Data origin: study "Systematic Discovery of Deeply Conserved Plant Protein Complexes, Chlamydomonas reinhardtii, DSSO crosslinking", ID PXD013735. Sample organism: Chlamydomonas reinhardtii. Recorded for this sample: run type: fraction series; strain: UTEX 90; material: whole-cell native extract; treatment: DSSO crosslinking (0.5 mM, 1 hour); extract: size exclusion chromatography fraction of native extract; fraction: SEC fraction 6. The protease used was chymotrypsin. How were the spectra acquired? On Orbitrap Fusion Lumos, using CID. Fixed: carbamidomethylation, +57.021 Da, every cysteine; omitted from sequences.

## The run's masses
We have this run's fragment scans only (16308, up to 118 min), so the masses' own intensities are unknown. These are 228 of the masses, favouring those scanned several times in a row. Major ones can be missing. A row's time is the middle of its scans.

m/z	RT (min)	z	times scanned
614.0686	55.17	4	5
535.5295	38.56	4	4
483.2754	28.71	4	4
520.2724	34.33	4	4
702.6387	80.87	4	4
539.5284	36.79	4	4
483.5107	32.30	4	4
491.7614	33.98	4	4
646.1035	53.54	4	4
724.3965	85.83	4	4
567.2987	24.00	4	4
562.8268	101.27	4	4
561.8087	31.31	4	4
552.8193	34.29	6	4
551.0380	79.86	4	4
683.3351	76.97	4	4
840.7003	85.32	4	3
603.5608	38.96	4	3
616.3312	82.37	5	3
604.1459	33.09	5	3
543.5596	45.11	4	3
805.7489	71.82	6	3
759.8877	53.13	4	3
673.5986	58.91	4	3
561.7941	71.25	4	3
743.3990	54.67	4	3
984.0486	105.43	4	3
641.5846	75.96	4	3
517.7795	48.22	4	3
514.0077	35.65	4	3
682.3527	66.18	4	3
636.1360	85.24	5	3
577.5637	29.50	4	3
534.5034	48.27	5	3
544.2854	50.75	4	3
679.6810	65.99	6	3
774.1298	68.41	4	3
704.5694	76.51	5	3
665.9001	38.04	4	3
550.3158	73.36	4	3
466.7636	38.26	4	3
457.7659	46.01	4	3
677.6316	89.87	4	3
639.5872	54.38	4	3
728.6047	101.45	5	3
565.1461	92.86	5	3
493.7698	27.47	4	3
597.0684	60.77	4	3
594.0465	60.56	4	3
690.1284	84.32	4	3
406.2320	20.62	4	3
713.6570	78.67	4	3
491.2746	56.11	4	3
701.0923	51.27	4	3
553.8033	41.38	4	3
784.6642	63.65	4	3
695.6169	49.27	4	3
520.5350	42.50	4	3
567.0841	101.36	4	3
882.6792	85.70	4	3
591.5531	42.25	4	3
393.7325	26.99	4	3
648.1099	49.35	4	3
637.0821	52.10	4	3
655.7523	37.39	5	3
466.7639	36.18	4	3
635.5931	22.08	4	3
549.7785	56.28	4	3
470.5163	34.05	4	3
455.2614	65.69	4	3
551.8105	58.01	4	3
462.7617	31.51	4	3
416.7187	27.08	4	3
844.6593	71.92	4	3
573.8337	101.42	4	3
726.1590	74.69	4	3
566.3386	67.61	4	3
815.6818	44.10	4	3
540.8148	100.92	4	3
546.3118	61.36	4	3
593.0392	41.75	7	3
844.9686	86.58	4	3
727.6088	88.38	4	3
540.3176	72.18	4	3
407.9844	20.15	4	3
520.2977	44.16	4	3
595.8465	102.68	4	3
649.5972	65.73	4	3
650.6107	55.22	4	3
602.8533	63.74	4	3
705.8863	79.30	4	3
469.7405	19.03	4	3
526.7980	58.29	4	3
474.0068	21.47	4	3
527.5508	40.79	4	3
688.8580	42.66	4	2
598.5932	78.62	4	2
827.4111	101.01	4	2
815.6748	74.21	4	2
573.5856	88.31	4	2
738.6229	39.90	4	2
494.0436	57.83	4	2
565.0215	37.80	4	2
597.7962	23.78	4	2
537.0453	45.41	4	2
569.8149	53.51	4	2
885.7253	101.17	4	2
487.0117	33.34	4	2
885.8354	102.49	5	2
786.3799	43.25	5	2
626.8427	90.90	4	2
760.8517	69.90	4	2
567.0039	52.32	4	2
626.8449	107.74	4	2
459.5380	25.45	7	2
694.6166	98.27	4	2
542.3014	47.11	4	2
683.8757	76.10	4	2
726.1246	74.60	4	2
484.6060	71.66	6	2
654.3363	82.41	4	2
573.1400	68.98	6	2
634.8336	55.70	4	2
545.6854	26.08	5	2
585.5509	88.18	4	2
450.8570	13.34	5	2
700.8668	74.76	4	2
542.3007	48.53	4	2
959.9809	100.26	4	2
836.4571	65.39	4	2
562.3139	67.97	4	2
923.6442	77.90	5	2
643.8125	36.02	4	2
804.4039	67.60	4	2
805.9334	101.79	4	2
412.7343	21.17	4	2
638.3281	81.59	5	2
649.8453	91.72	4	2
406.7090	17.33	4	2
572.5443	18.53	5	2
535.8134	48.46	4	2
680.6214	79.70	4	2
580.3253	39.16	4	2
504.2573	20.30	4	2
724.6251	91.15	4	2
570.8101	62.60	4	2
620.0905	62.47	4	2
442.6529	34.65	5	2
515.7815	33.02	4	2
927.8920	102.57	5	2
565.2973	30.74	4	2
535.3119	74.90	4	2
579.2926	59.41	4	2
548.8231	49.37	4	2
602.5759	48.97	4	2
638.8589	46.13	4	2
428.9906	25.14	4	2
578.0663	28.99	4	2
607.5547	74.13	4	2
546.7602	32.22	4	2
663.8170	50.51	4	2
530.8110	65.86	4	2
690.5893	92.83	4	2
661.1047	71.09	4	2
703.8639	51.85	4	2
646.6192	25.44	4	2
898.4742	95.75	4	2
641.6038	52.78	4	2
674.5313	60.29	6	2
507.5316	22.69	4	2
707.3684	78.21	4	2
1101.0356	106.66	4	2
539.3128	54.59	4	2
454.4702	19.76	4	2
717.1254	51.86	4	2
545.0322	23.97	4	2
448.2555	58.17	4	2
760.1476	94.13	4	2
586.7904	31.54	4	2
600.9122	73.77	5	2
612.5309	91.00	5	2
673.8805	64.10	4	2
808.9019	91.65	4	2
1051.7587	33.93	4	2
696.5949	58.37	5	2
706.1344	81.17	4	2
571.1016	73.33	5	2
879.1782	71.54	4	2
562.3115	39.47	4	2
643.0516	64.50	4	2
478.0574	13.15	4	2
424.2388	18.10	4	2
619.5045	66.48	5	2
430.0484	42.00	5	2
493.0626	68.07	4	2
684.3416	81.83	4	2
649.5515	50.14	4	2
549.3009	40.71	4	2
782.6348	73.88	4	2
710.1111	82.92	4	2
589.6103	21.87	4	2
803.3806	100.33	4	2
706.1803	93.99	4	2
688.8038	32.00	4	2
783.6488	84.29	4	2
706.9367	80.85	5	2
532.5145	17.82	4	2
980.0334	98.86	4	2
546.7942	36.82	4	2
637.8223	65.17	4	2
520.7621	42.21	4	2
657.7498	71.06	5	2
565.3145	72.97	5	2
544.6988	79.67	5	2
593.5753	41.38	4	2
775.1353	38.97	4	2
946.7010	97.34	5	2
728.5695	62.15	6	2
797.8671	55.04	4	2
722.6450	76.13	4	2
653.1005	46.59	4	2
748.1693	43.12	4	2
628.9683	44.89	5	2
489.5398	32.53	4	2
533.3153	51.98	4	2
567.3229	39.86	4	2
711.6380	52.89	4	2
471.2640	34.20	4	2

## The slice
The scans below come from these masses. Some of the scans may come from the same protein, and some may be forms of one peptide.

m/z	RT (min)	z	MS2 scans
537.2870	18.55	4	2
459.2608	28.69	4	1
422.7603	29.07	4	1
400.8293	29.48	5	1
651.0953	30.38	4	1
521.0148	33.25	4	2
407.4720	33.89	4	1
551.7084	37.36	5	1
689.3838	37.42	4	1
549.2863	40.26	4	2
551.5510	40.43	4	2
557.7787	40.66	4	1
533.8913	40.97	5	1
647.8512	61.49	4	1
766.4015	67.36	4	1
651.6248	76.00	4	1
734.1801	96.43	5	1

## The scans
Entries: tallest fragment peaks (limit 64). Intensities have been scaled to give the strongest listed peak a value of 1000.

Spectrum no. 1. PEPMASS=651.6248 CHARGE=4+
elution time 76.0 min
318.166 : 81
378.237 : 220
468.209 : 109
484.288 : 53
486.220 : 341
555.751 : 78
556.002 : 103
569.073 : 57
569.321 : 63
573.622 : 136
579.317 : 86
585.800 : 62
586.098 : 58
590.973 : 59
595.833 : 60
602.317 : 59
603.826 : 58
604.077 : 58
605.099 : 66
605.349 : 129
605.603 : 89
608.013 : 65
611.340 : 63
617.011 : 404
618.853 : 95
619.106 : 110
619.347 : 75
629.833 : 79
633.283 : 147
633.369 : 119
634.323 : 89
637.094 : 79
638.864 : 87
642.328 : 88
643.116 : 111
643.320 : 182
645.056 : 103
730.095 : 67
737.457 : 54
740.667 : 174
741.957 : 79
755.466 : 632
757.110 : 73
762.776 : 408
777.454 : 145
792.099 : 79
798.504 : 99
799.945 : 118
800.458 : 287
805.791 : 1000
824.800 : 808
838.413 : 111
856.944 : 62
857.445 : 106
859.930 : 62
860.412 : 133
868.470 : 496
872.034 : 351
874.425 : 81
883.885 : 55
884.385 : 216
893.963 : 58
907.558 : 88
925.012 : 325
Interpreted peaks:
318.17,y3
378.24,y7(2+)
579.32,b17(3+)
605.10,y23(4+)
605.35,y23(4+) M+1
605.60,y23(4+) M+2
617.01,b18(3+)
619.35,y12-18(2+)
737.46,y7-18
755.47,y7
762.78,b22(3+)
777.45,y22(3+)
805.79,b23(3+)
824.80,b24(3+)
868.47,b17(2+)
925.01,b18(2+)
Candidate: SVSPVVRVAVEPKNASDLPKLVEGL
Estimated probability: 90%
Source protein: Elongation factor Tu, chloroplastic (CHLRE_12g516200v5, A8JHX9)

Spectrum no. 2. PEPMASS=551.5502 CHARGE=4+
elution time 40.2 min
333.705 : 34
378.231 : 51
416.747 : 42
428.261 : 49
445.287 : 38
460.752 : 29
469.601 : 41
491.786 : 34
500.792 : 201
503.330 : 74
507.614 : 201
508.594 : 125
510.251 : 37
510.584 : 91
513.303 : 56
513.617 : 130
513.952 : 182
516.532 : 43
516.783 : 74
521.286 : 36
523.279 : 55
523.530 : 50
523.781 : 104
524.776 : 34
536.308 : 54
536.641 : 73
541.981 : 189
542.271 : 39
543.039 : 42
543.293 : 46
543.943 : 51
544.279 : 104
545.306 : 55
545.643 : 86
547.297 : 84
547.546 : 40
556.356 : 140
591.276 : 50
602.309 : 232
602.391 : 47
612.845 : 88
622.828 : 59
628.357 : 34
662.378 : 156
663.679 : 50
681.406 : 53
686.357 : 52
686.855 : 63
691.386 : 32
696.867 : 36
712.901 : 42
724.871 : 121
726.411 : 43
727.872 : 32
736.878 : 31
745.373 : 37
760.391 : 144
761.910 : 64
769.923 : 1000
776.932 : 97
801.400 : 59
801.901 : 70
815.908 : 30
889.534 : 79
Interpreted peaks:
333.71,b6-18(2+)
378.23,b7(2+)
416.75,y7(2+)
428.26,b4
491.79,y9-18(2+)
500.79,y9(2+)
503.33,y4
547.30,precursor-17(4+)
547.55,precursor-17(4+) M+1
556.36,b5
602.31,b11(2+)
622.83,y11(2+)
686.36,b13(2+)
686.86,b13(2+) M+1
724.87,y13(2+)
727.87,b14-18(2+)
736.88,b14(2+)
760.39,y14(2+)
801.40,b15(2+)
801.90,b15(2+) M+1
815.91,y15-17(2+)
Candidate: RSLAKQAGFEDPATEVSKRL
Estimated probability: 99%
Source protein: Uncharacterized protein (CHLRE_13g581600v5, A8HTX7)

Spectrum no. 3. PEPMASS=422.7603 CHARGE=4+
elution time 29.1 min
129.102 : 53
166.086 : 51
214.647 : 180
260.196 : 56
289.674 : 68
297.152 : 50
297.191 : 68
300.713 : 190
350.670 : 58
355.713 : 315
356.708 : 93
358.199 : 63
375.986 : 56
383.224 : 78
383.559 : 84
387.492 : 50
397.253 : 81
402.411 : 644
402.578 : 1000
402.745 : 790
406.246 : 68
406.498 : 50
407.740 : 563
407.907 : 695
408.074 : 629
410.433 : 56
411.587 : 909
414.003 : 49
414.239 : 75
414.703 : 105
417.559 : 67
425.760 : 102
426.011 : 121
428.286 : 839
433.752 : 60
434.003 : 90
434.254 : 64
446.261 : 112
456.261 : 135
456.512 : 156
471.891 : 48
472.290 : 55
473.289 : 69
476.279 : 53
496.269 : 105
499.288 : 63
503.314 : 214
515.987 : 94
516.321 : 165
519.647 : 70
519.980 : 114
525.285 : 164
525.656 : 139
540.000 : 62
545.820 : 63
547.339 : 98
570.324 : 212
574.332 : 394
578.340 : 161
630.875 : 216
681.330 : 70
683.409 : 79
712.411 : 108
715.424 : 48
Interpreted peaks:
214.65,y4(2+)
260.20,y2
297.19,PAK internal
383.22,b12(3+)
383.56,b12(3+) M+1
397.25,y12(3+)
428.29,y4
473.29,y14(3+)
499.29,b5
503.31,y10(2+)
515.99,y15(3+)
516.32,y15(3+) M+1
519.65,b16(3+)
519.98,b16(3+) M+1
545.82,b11(2+)
570.32,b6
574.33,b12(2+)
630.88,b13(2+)
683.41,b7
Candidate: AAKVEAIAKAHGIPAKL
Estimated probability: 99%
Source protein: Uncharacterized protein (CHLRE_13g581600v5, A8HTX7)

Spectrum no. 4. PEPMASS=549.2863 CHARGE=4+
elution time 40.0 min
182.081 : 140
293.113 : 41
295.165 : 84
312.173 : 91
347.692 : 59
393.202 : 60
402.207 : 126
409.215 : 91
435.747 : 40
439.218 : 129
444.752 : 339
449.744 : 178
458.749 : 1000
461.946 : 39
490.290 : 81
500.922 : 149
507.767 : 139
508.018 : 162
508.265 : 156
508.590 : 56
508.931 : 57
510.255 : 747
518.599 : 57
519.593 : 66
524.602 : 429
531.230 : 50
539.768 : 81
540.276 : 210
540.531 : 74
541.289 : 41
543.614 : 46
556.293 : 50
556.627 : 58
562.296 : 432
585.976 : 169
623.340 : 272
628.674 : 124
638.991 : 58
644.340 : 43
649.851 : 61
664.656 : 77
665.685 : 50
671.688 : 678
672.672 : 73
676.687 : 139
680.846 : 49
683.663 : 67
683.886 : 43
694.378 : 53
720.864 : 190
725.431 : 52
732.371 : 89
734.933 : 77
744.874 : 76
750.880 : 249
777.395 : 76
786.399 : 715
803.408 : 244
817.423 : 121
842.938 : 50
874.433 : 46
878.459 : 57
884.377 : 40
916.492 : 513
Interpreted peaks:
182.08,y1
293.11,y2-18
312.17,y5(2+)
347.69,y6(2+)
439.22,y3
500.92,b15(3+)
510.26,y4
524.60,b16(3+)
562.30,b17(3+)
585.98,b18(3+)
623.34,y5
628.67,b19(3+)
649.85,b13(2+)
671.69,b20(3+)
694.38,y6
750.88,b15(2+)
777.40,b16-18(2+)
786.40,b16(2+)
842.94,b17(2+)
878.46,b18(2+)
Candidate: LVDVKKGAADEATSDALAKEY
Estimated probability: 90%
Source protein: Uncharacterized protein (CHLRE_13g581600v5, A8HTX7)

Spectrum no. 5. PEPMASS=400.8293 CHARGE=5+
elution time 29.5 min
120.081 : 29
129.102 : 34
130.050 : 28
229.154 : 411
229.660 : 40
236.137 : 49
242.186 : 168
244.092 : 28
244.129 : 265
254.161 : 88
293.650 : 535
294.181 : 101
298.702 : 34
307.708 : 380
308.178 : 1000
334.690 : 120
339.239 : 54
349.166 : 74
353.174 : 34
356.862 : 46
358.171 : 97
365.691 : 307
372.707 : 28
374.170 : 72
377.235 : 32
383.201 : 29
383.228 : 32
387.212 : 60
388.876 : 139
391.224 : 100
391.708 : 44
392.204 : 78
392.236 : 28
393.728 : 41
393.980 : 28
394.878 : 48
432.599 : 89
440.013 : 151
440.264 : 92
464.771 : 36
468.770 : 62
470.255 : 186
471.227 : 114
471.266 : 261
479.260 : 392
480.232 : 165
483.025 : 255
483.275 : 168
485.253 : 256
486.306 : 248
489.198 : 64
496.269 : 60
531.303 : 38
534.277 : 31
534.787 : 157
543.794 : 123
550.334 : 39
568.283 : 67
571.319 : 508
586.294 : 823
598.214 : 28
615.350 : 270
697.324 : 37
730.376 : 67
Interpreted peaks: none made
Candidate: no confident match

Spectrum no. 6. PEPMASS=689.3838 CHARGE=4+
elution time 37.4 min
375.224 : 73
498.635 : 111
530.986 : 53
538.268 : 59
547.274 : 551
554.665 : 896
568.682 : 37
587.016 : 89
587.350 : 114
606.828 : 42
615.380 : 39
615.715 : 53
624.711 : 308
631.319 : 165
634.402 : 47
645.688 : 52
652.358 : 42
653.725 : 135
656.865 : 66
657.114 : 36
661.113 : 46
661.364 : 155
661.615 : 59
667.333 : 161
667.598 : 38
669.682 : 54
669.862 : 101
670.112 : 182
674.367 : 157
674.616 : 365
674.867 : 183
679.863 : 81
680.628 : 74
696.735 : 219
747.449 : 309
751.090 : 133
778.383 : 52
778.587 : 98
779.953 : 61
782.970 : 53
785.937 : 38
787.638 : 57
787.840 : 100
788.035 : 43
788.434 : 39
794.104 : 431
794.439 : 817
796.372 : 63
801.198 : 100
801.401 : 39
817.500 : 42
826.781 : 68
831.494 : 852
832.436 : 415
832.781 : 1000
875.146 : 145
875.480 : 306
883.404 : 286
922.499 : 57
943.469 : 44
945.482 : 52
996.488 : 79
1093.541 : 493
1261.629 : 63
Interpreted peaks:
375.22,y3
498.64,b13(3+)
530.99,b14(3+)
538.27,y9-18(2+)
547.27,y9(2+)
554.67,b15(3+)
587.02,b16(3+)
587.35,b16(3+) M+1
624.71,b17(3+)
631.32,y11(2+)
634.40,b11(2+)
653.73,b18(3+)
667.33,y5
696.74,b19(3+)
747.45,b13(2+)
751.09,b20(3+)
794.10,b21(3+)
794.44,b21(3+) M+1
796.37,y6
831.49,b15(2+)
875.15,b23(3+)
875.48,b23(3+) M+1
883.40,y7
996.49,y8
1093.54,y9
1261.63,y11
Candidate: VTNIRTRKGLKPEPAPLSEYEDKL
Estimated probability: 99%
Source protein: Elongation factor Tu, chloroplastic (CHLRE_12g516200v5, A8JHX9)

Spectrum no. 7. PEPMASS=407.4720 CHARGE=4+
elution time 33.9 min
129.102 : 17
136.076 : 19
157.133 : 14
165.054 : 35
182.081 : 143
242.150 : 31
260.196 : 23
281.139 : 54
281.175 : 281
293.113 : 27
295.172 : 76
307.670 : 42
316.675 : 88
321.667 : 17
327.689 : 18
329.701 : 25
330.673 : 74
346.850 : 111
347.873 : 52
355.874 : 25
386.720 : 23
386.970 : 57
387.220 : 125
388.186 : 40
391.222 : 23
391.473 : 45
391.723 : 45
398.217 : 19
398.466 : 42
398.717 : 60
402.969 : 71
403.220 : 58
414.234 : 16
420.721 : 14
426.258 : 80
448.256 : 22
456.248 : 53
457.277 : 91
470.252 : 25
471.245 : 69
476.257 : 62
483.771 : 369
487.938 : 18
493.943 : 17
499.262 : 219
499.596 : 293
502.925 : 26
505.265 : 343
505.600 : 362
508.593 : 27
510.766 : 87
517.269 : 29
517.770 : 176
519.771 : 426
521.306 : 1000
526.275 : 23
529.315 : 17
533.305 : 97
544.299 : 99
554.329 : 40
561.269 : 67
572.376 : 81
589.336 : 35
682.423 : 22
Interpreted peaks:
295.17,b5(2+)
327.69,y5(2+)
346.85,y9(3+)
391.47,precursor-64(4+)
391.72,precursor-64(4+) M+1
402.97,precursor-18(4+)
403.22,precursor-18(4+) M+1
420.72,y7(2+)
448.26,a4
471.25,y8(2+)
476.26,b4
487.94,b13(3+)
505.27,y13(3+)
505.60,y13(3+) M+1
510.77,y9-18(2+)
519.77,y9(2+)
526.28,y4
589.34,b5
Candidate: ISKM(+15.99)IPTADKGRFF
Estimated probability: 99%
Source protein: Elongation factor Tu, chloroplastic (CHLRE_12g516200v5, A8JHX9)

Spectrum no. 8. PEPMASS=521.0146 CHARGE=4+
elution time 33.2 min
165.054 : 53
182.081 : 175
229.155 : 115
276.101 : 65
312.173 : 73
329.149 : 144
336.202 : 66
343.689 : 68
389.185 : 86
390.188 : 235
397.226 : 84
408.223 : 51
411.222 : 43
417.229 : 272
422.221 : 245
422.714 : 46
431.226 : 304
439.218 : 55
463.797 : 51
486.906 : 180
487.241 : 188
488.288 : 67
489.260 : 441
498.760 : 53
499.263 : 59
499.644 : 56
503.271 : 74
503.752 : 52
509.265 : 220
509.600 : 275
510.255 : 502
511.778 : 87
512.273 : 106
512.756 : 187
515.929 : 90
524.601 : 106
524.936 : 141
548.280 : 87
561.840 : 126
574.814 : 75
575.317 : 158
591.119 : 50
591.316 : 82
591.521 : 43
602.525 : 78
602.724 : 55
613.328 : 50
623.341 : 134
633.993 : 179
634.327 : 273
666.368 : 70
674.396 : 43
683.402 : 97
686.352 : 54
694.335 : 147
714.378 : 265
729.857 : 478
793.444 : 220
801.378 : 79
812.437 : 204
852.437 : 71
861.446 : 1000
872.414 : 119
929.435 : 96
Against scan 4, this peptide measures about 113.09 Da lighter. Recurring here: that scan's y1, y3, y4, y5 and y5(2+). Moved by the same mass, divided by the ion's charge: scan 4's b15(2+) to 694.34 (b14(2+) here), b16(2+) to 729.86 (b15(2+) here), b16(3+) to 486.91 (b15(3+) here), b17(3+) to 524.60 (b16(3+) here), b18(3+) to 548.28 (b17(3+) here).
Interpreted peaks:
182.08,y1
312.17,y5(2+)
439.22,y3
486.91,b15(3+)
487.24,b15(3+) M+1
510.26,y4
524.60,b16(3+)
524.94,b16(3+) M+1
548.28,b17(3+)
623.34,y5
633.99,b19(3+)
634.33,b19(3+) M+1
694.34,b14(2+)
729.86,b15(2+)
Candidate: VDVKKGAADEATSDALAKEY
Estimated probability: 90%
Source protein: Uncharacterized protein (CHLRE_13g581600v5, A8HTX7)

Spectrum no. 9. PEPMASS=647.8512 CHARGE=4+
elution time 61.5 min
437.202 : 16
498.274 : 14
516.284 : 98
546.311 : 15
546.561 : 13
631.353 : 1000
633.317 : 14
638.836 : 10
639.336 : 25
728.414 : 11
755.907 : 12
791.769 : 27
Interpreted peaks: none made
Candidate: AAELRSLAKQAGFEDPATEVSKRL via the M+1 peak
Estimated probability: 60%
Source protein: Uncharacterized protein (CHLRE_13g581600v5, A8HTX7), if the peptide is right

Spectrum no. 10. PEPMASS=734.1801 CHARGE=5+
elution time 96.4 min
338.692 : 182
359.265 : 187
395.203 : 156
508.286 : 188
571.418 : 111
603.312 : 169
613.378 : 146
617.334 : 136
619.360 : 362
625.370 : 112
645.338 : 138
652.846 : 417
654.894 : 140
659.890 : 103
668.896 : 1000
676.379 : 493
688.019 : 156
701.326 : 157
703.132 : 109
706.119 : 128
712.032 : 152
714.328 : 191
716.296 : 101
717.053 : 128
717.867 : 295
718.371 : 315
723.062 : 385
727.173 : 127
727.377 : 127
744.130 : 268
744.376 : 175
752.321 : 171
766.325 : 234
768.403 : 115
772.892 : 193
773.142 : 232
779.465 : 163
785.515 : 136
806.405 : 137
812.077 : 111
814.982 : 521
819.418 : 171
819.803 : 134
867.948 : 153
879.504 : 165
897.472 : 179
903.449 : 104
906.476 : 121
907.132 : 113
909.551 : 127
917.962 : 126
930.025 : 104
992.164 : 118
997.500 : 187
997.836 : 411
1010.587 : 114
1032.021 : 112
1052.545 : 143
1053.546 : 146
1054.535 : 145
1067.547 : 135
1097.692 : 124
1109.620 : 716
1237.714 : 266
Interpreted peaks:
338.69,y6(2+)
395.20,y3
508.29,y4
617.33,y12(2+)
676.38,y6
688.02,b19(3+)
717.87,y14(2+)
718.37,y14(2+) M+1
727.38,b14-17(2+)
906.48,b26(3+)
997.50,b29(3+)
997.84,b29(3+) M+1
1053.55,b31(3+)
1054.54,y20-17(2+)
Candidate: QASM(+15.99)ARLAELVGRAAEYVEAVNSGKVTGDPAIGRY via the M+1 peak
Estimated probability: 35%
Source protein: Eukaryotic translation initiation factor 3 subunit F (CHLRE_16g654500v5, A0A2K3CT30), if the peptide is right

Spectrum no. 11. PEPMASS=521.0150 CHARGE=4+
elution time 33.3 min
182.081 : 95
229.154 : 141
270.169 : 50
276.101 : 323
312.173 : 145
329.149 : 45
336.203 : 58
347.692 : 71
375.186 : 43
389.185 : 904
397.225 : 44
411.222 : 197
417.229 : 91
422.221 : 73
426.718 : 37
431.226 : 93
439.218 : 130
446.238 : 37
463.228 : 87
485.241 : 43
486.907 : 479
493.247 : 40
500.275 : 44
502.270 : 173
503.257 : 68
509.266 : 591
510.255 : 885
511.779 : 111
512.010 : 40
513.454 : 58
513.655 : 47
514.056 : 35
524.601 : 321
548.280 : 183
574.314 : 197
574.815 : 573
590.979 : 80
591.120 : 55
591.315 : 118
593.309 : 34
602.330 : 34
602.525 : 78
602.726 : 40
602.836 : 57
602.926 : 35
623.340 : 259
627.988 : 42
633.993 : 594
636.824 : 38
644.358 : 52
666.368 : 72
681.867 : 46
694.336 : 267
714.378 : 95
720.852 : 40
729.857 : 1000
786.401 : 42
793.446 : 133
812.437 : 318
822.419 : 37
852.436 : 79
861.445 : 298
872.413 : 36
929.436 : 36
Same precursor as scan 8 and at about the same time. Shared peaks include scan 8's b16(3+), b17(3+), b19(3+), y1, y3, y4, y5 and y5(2+).
Interpreted peaks:
182.08,y1
312.17,y5(2+)
347.69,y6(2+)
439.22,y3
463.23,b14(3+)
486.91,b15(3+)
510.26,y4
524.60,b16(3+)
548.28,b17(3+)
590.98,b18(3+)
591.32,b18(3+) M+1
593.31,b12(2+)
623.34,y5
633.99,b19(3+)
636.82,b13(2+)
694.34,b14(2+)
720.85,b15-18(2+)
729.86,b15(2+)
786.40,b16(2+)
Candidate: VDVKKGAADEATSDALAKEY
Estimated probability: 90%
Source protein: Uncharacterized protein (CHLRE_13g581600v5, A8HTX7)

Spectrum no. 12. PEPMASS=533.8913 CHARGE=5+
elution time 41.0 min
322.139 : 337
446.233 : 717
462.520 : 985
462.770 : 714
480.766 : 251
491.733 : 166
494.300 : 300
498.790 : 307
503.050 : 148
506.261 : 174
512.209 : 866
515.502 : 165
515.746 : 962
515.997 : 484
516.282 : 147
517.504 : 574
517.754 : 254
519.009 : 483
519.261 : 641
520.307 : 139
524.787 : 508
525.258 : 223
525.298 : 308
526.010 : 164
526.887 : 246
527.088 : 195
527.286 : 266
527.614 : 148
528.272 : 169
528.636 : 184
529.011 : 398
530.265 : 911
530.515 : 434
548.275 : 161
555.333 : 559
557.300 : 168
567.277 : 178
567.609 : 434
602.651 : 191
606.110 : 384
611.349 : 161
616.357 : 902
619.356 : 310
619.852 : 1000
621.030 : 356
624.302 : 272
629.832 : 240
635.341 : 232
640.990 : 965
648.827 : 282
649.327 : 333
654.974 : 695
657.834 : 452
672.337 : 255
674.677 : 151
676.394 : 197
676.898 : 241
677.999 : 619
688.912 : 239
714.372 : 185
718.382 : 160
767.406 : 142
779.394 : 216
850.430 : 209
Interpreted peaks:
498.79,y8(2+)
555.33,y9(2+)
557.30,b16(3+)
611.35,y10-17(2+)
619.85,y10(2+)
648.83,b13-18(2+)
649.33,b13-18(2+) M+1
657.83,b13(2+)
676.39,y11(2+)
676.90,y11(2+) M+1
714.37,b14(2+)
Candidate: KGAKLEPTTADDSLELTSKIEKKY
Estimated probability: 60%
Source protein: Uncharacterized protein (CHLRE_13g581600v5, A8HTX7), if the peptide is right

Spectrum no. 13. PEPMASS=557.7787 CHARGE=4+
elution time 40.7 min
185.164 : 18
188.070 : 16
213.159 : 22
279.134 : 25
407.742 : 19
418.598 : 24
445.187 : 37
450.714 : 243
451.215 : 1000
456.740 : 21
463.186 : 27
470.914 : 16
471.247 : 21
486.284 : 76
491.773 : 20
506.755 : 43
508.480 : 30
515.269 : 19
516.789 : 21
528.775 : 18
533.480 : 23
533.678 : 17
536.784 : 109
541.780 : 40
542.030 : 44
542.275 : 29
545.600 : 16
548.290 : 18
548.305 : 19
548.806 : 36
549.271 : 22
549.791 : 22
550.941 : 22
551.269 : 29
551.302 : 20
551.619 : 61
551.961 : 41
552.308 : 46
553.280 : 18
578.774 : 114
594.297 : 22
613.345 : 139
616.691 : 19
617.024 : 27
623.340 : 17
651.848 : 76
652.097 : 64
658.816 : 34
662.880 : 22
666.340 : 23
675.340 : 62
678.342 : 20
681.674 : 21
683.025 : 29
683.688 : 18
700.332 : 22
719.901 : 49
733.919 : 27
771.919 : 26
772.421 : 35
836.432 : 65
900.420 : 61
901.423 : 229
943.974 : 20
Interpreted peaks:
456.74,b8(2+)
536.78,y9(2+)
541.78,precursor-64(4+)
542.03,precursor-64(4+) M+1
553.28,precursor-18(4+)
578.77,b10(2+)
594.30,y10(2+)
658.82,y11(2+)
675.34,b18(3+)
678.34,b12(2+)
943.97,b17(2+)
Candidate: CKRPAAEVEDAKTM(+15.99)IAVHW
Estimated probability: 90%
Source protein: Fe-assimilating protein 1 (h43, Q9LD42)

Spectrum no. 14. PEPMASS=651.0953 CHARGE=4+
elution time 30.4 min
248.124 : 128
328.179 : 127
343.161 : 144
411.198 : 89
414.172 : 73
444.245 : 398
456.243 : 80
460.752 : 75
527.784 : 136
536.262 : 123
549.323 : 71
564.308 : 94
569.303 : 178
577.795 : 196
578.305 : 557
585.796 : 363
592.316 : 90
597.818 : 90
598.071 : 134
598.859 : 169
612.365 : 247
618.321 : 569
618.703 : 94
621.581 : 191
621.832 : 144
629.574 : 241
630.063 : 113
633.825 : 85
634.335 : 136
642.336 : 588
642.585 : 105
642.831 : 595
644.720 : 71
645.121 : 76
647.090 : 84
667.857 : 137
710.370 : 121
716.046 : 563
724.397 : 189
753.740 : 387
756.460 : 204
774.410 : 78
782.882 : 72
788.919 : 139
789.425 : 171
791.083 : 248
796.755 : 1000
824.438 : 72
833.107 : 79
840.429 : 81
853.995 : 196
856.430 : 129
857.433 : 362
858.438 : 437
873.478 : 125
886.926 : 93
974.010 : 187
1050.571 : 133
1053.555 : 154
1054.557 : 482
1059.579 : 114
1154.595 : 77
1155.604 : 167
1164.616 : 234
Interpreted peaks:
328.18,y6(2+)
343.16,b3
414.17,y4
456.24,b4
577.80,b11(2+)
597.82,y22(4+)
598.07,y22(4+) M+1
618.32,y11(2+)
634.34,b12(2+)
667.86,y12(2+)
716.05,y20(3+)
724.40,y13(2+)
753.74,y21(3+)
788.92,y14(2+)
789.43,y14(2+) M+1
796.76,y22(3+)
824.44,y15(2+)
974.01,b18(2+)
Candidate: NVELGAKNQAEIVPKPEEIKGSNH
Estimated probability: 90%
Source protein: 40S ribosomal protein S8 (CHLRE_06g272800v5, A8HVQ1)

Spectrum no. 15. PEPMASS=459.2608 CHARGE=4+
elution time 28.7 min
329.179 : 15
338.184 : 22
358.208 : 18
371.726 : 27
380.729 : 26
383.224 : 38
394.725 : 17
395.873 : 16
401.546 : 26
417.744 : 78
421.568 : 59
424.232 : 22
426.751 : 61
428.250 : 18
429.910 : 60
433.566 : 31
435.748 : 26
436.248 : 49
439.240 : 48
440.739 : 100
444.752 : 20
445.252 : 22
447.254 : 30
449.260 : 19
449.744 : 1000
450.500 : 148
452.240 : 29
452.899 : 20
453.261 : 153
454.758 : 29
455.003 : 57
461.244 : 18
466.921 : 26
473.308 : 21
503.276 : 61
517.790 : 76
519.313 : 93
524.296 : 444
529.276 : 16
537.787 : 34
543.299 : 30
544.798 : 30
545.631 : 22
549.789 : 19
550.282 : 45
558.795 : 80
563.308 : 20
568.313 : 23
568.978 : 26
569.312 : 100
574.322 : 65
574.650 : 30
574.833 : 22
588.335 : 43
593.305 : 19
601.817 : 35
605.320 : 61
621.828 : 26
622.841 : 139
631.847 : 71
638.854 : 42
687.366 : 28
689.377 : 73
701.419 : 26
Interpreted peaks:
329.18,ASAV internal
358.21,b4
371.73,y7-18(2+)
380.73,y7(2+)
383.22,y10(3+)
401.55,b11(3+)
439.24,b12(3+)
449.26,y8(2+)
454.76,precursor-18(4+)
455.00,precursor-17(4+)
517.79,y9(2+)
519.31,y5
529.28,b10-17(2+)
537.79,b10(2+)
545.63,y15(3+)
568.31,b16(3+)
569.31,y16(3+)
593.31,b11-17(2+)
601.82,b11(2+)
638.85,y11(2+)
687.37,b7
689.38,y12(2+)
Candidate: KASAVTELHHQLTASKL
Estimated probability: 99%
Source protein: Fe-assimilating protein 1 (h43, Q9LD42)

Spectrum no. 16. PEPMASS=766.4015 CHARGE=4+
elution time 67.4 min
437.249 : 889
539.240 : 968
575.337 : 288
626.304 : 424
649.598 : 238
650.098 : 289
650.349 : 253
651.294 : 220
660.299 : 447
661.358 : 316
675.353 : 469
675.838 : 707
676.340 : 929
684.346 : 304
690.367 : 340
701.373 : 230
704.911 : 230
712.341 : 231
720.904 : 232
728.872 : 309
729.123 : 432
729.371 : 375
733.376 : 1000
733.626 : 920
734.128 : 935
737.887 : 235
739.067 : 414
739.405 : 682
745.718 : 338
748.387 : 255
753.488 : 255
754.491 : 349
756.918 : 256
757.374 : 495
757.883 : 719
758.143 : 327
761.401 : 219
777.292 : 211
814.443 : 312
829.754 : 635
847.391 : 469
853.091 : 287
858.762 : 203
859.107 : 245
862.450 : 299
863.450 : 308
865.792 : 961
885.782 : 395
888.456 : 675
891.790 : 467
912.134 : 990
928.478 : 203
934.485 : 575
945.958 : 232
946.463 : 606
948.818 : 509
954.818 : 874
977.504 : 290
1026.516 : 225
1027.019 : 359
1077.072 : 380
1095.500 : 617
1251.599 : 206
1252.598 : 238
Interpreted peaks:
575.34,y5
690.37,y6
739.07,y22(3+)
739.41,y22(3+) M+1
748.39,y29(4+)
761.40,y7
829.75,b25(3+)
847.39,b8
858.76,b26(3+)
862.45,y8
863.45,y8 M+1
888.46,y26(3+)
891.79,b27(3+)
912.13,y27(3+)
934.49,b28(3+)
954.82,y28(3+)
977.50,b29(3+)
Candidate: AKQAGFEDPATEVSKRLGATAATADSVKEL via the M+1 peak
Estimated probability: 90%
Source protein: Uncharacterized protein (CHLRE_13g581600v5, A8HTX7)

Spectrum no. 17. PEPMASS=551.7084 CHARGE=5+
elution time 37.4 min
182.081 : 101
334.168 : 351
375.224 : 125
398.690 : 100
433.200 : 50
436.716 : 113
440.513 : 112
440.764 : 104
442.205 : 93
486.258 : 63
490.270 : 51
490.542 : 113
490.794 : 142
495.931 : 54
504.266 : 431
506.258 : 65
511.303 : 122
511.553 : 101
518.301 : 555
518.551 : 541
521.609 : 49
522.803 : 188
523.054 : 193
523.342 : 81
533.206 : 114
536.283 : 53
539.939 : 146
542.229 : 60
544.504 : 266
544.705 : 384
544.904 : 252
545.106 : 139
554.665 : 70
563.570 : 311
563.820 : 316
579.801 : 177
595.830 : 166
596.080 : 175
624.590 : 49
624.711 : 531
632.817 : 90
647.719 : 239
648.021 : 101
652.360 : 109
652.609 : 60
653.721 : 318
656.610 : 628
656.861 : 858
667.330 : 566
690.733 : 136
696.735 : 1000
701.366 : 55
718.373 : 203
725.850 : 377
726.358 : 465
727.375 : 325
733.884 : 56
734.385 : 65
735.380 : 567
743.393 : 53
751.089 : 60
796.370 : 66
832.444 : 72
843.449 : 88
The same neutral mass as scan 6, in a different charge state and at about the same time. Recurring here: that scan's b15(3+), b17(3+), b18(3+), b19(3+), b20(3+), y3, y5 and y6.
Interpreted peaks:
334.17,y5(2+)
375.22,y3
398.69,y6(2+)
433.20,y7-18(2+)
442.21,y7(2+)
486.26,y4-18
504.27,y4
554.67,b15(3+)
624.71,b17(3+)
653.72,b18(3+)
667.33,y5
696.74,b19(3+)
751.09,b20(3+)
796.37,y6
832.44,b22(3+)
Candidate: VTNIRTRKGLKPEPAPLSEYEDKL
Estimated probability: 90%
Source protein: Elongation factor Tu, chloroplastic (CHLRE_12g516200v5, A8JHX9)

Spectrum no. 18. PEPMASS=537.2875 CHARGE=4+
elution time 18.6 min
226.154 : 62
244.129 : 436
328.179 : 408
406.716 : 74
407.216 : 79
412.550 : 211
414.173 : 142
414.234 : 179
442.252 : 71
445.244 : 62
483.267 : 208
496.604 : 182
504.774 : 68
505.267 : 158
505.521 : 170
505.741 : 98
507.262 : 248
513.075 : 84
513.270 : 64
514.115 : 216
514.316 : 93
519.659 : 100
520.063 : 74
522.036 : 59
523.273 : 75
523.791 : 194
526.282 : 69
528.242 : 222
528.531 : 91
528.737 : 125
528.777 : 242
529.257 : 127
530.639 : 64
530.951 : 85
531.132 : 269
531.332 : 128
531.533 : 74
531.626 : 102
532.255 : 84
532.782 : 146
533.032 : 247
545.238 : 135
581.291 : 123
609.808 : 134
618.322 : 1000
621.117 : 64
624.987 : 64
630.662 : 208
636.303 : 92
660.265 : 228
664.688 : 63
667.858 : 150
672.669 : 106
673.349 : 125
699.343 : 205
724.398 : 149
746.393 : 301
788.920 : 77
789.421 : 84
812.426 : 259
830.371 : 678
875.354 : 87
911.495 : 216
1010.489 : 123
Against scan 14, the neutral mass is about 455.23 Da lighter. Recurring here: scan 14's y4, y6(2+), y11(2+), y12(2+), y13(2+) and y14(2+). Shifted by that mass, divided by the ion's charge: scan 14's b12(2+) to 406.72 (b8(2+) here), b18(2+) to 746.39 (b14(2+) here).
Interpreted peaks:
226.15,PK internal
328.18,y6(2+)
406.72,b8(2+)
412.55,y11(3+)
414.17,y4
483.27,y13(3+)
504.77,b10(2+)
526.28,y14(3+)
532.78,precursor-18(4+)
533.03,precursor-17(4+)
581.29,PKPEE internal
609.81,y11-17(2+)
618.32,y11(2+)
630.66,y17(3+)
667.86,y12(2+)
699.34,b7
724.40,y13(2+)
746.39,b14(2+)
788.92,y14(2+)
789.42,y14(2+) M+1
812.43,b8
911.50,b9
1010.49,y9
Candidate: GAKNQAEIVPKPEEIKGSNH
Estimated probability: 99%
Source protein: 40S ribosomal protein S8 (CHLRE_06g272800v5, A8HVQ1)

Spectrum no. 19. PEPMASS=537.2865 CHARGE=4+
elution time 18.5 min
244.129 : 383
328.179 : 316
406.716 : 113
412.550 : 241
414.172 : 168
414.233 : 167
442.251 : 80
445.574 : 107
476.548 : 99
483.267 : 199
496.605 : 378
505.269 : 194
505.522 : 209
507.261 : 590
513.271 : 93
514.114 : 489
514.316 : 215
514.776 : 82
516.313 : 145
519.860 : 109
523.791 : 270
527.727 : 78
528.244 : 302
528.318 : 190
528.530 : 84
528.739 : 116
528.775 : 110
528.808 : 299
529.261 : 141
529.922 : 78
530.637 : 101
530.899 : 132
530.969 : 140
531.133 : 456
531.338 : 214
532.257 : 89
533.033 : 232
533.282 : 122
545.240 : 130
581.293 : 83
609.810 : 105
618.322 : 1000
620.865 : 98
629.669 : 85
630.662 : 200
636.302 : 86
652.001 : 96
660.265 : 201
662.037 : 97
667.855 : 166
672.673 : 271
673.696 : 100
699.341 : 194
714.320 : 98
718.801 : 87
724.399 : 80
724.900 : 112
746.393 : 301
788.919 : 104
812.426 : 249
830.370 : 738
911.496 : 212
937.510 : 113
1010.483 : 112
The same precursor as scan 18 and at about the same time. Shared peaks include that scan's y9, y11(2+), y11(3+), y12(2+), y13(2+), y13(3+), y14(2+) and y17(3+).
Interpreted peaks:
328.18,y6(2+)
406.72,b8(2+)
412.55,y11(3+)
414.17,y4
445.57,y12(3+)
483.27,y13(3+)
505.27,y18(4+)
505.52,y18(4+) M+1
533.03,precursor-17(4+)
533.28,precursor-17(4+) M+1
581.29,PKPEE internal
609.81,y11-17(2+)
618.32,y11(2+)
630.66,y17(3+)
667.86,y12(2+)
699.34,b7
724.40,y13(2+)
724.90,y13(2+) M+1
746.39,b14(2+)
788.92,y14(2+)
812.43,b8
911.50,b9
1010.48,y9
Candidate: GAKNQAEIVPKPEEIKGSNH
Estimated probability: 90%
Source protein: 40S ribosomal protein S8 (CHLRE_06g272800v5, A8HVQ1)

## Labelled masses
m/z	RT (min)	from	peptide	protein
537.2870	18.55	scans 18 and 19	GAKNQAEIVPKPEEIKGSNH	40S ribosomal protein S8 (A8HVQ1)
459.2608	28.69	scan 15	KASAVTELHHQLTASKL	h43
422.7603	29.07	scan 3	AAKVEAIAKAHGIPAKL	Uncharacterized protein (A8HTX7)
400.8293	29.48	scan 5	no label	-
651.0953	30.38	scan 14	NVELGAKNQAEIVPKPEEIKGSNH	40S ribosomal protein S8 (A8HVQ1)
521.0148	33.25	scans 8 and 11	VDVKKGAADEATSDALAKEY	Uncharacterized protein (A8HTX7)
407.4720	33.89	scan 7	ISKM(+15.99)IPTADKGRFF	Elongation factor Tu, chloroplastic (A8JHX9)
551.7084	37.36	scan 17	VTNIRTRKGLKPEPAPLSEYEDKL	Elongation factor Tu, chloroplastic (A8JHX9)
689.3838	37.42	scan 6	VTNIRTRKGLKPEPAPLSEYEDKL	Elongation factor Tu, chloroplastic (A8JHX9)
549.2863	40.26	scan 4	LVDVKKGAADEATSDALAKEY	Uncharacterized protein (A8HTX7)
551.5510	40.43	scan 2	RSLAKQAGFEDPATEVSKRL	Uncharacterized protein (A8HTX7)
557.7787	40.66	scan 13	CKRPAAEVEDAKTM(+15.99)IAVHW	h43
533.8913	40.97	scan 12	KGAKLEPTTADDSLELTSKIEKKY (uncertain)	Uncharacterized protein (A8HTX7), if the peptide is right
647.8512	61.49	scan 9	AAELRSLAKQAGFEDPATEVSKRL via the M+1 peak (uncertain)	Uncharacterized protein (A8HTX7), if the peptide is right
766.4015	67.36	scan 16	AKQAGFEDPATEVSKRLGATAATADSVKEL via the M+1 peak	Uncharacterized protein (A8HTX7)
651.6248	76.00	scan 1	SVSPVVRVAVEPKNASDLPKLVEGL	Elongation factor Tu, chloroplastic (A8JHX9)
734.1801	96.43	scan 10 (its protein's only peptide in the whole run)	QASM(+15.99)ARLAELVGRAAEYVEAVNSGKVTGDPAIGRY via the M+1 peak (only a guess)	Eukaryotic translation initiation factor 3 subunit F (A0A2K3CT30), if the peptide is right (rests on one peptide)

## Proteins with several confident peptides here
- Scans 1, 6, 7 and 17: 3 peptides of Elongation factor Tu, chloroplastic (CHLRE_12g516200v5, A8JHX9). These scans cover residues 382-395, 486-510 and 822-845 of its 845 residues.
- Scans 2, 3, 4, 8, 11 and 16: 5 peptides of Uncharacterized protein (CHLRE_13g581600v5, A8HTX7). These scans cover residues 121-153 and 197-234 of its 325 residues. Scans 9 and 12 may belong here too.
- Scans 13 and 15: 2 peptides of Fe-assimilating protein 1 (h43, Q9LD42). These scans cover residues 269-287 and 300-316 of its 362 residues.
- Scans 14, 18 and 19: 2 peptides of 40S ribosomal protein S8 (CHLRE_06g272800v5, A8HVQ1). These scans cover residues 119-142 of its 208 residues.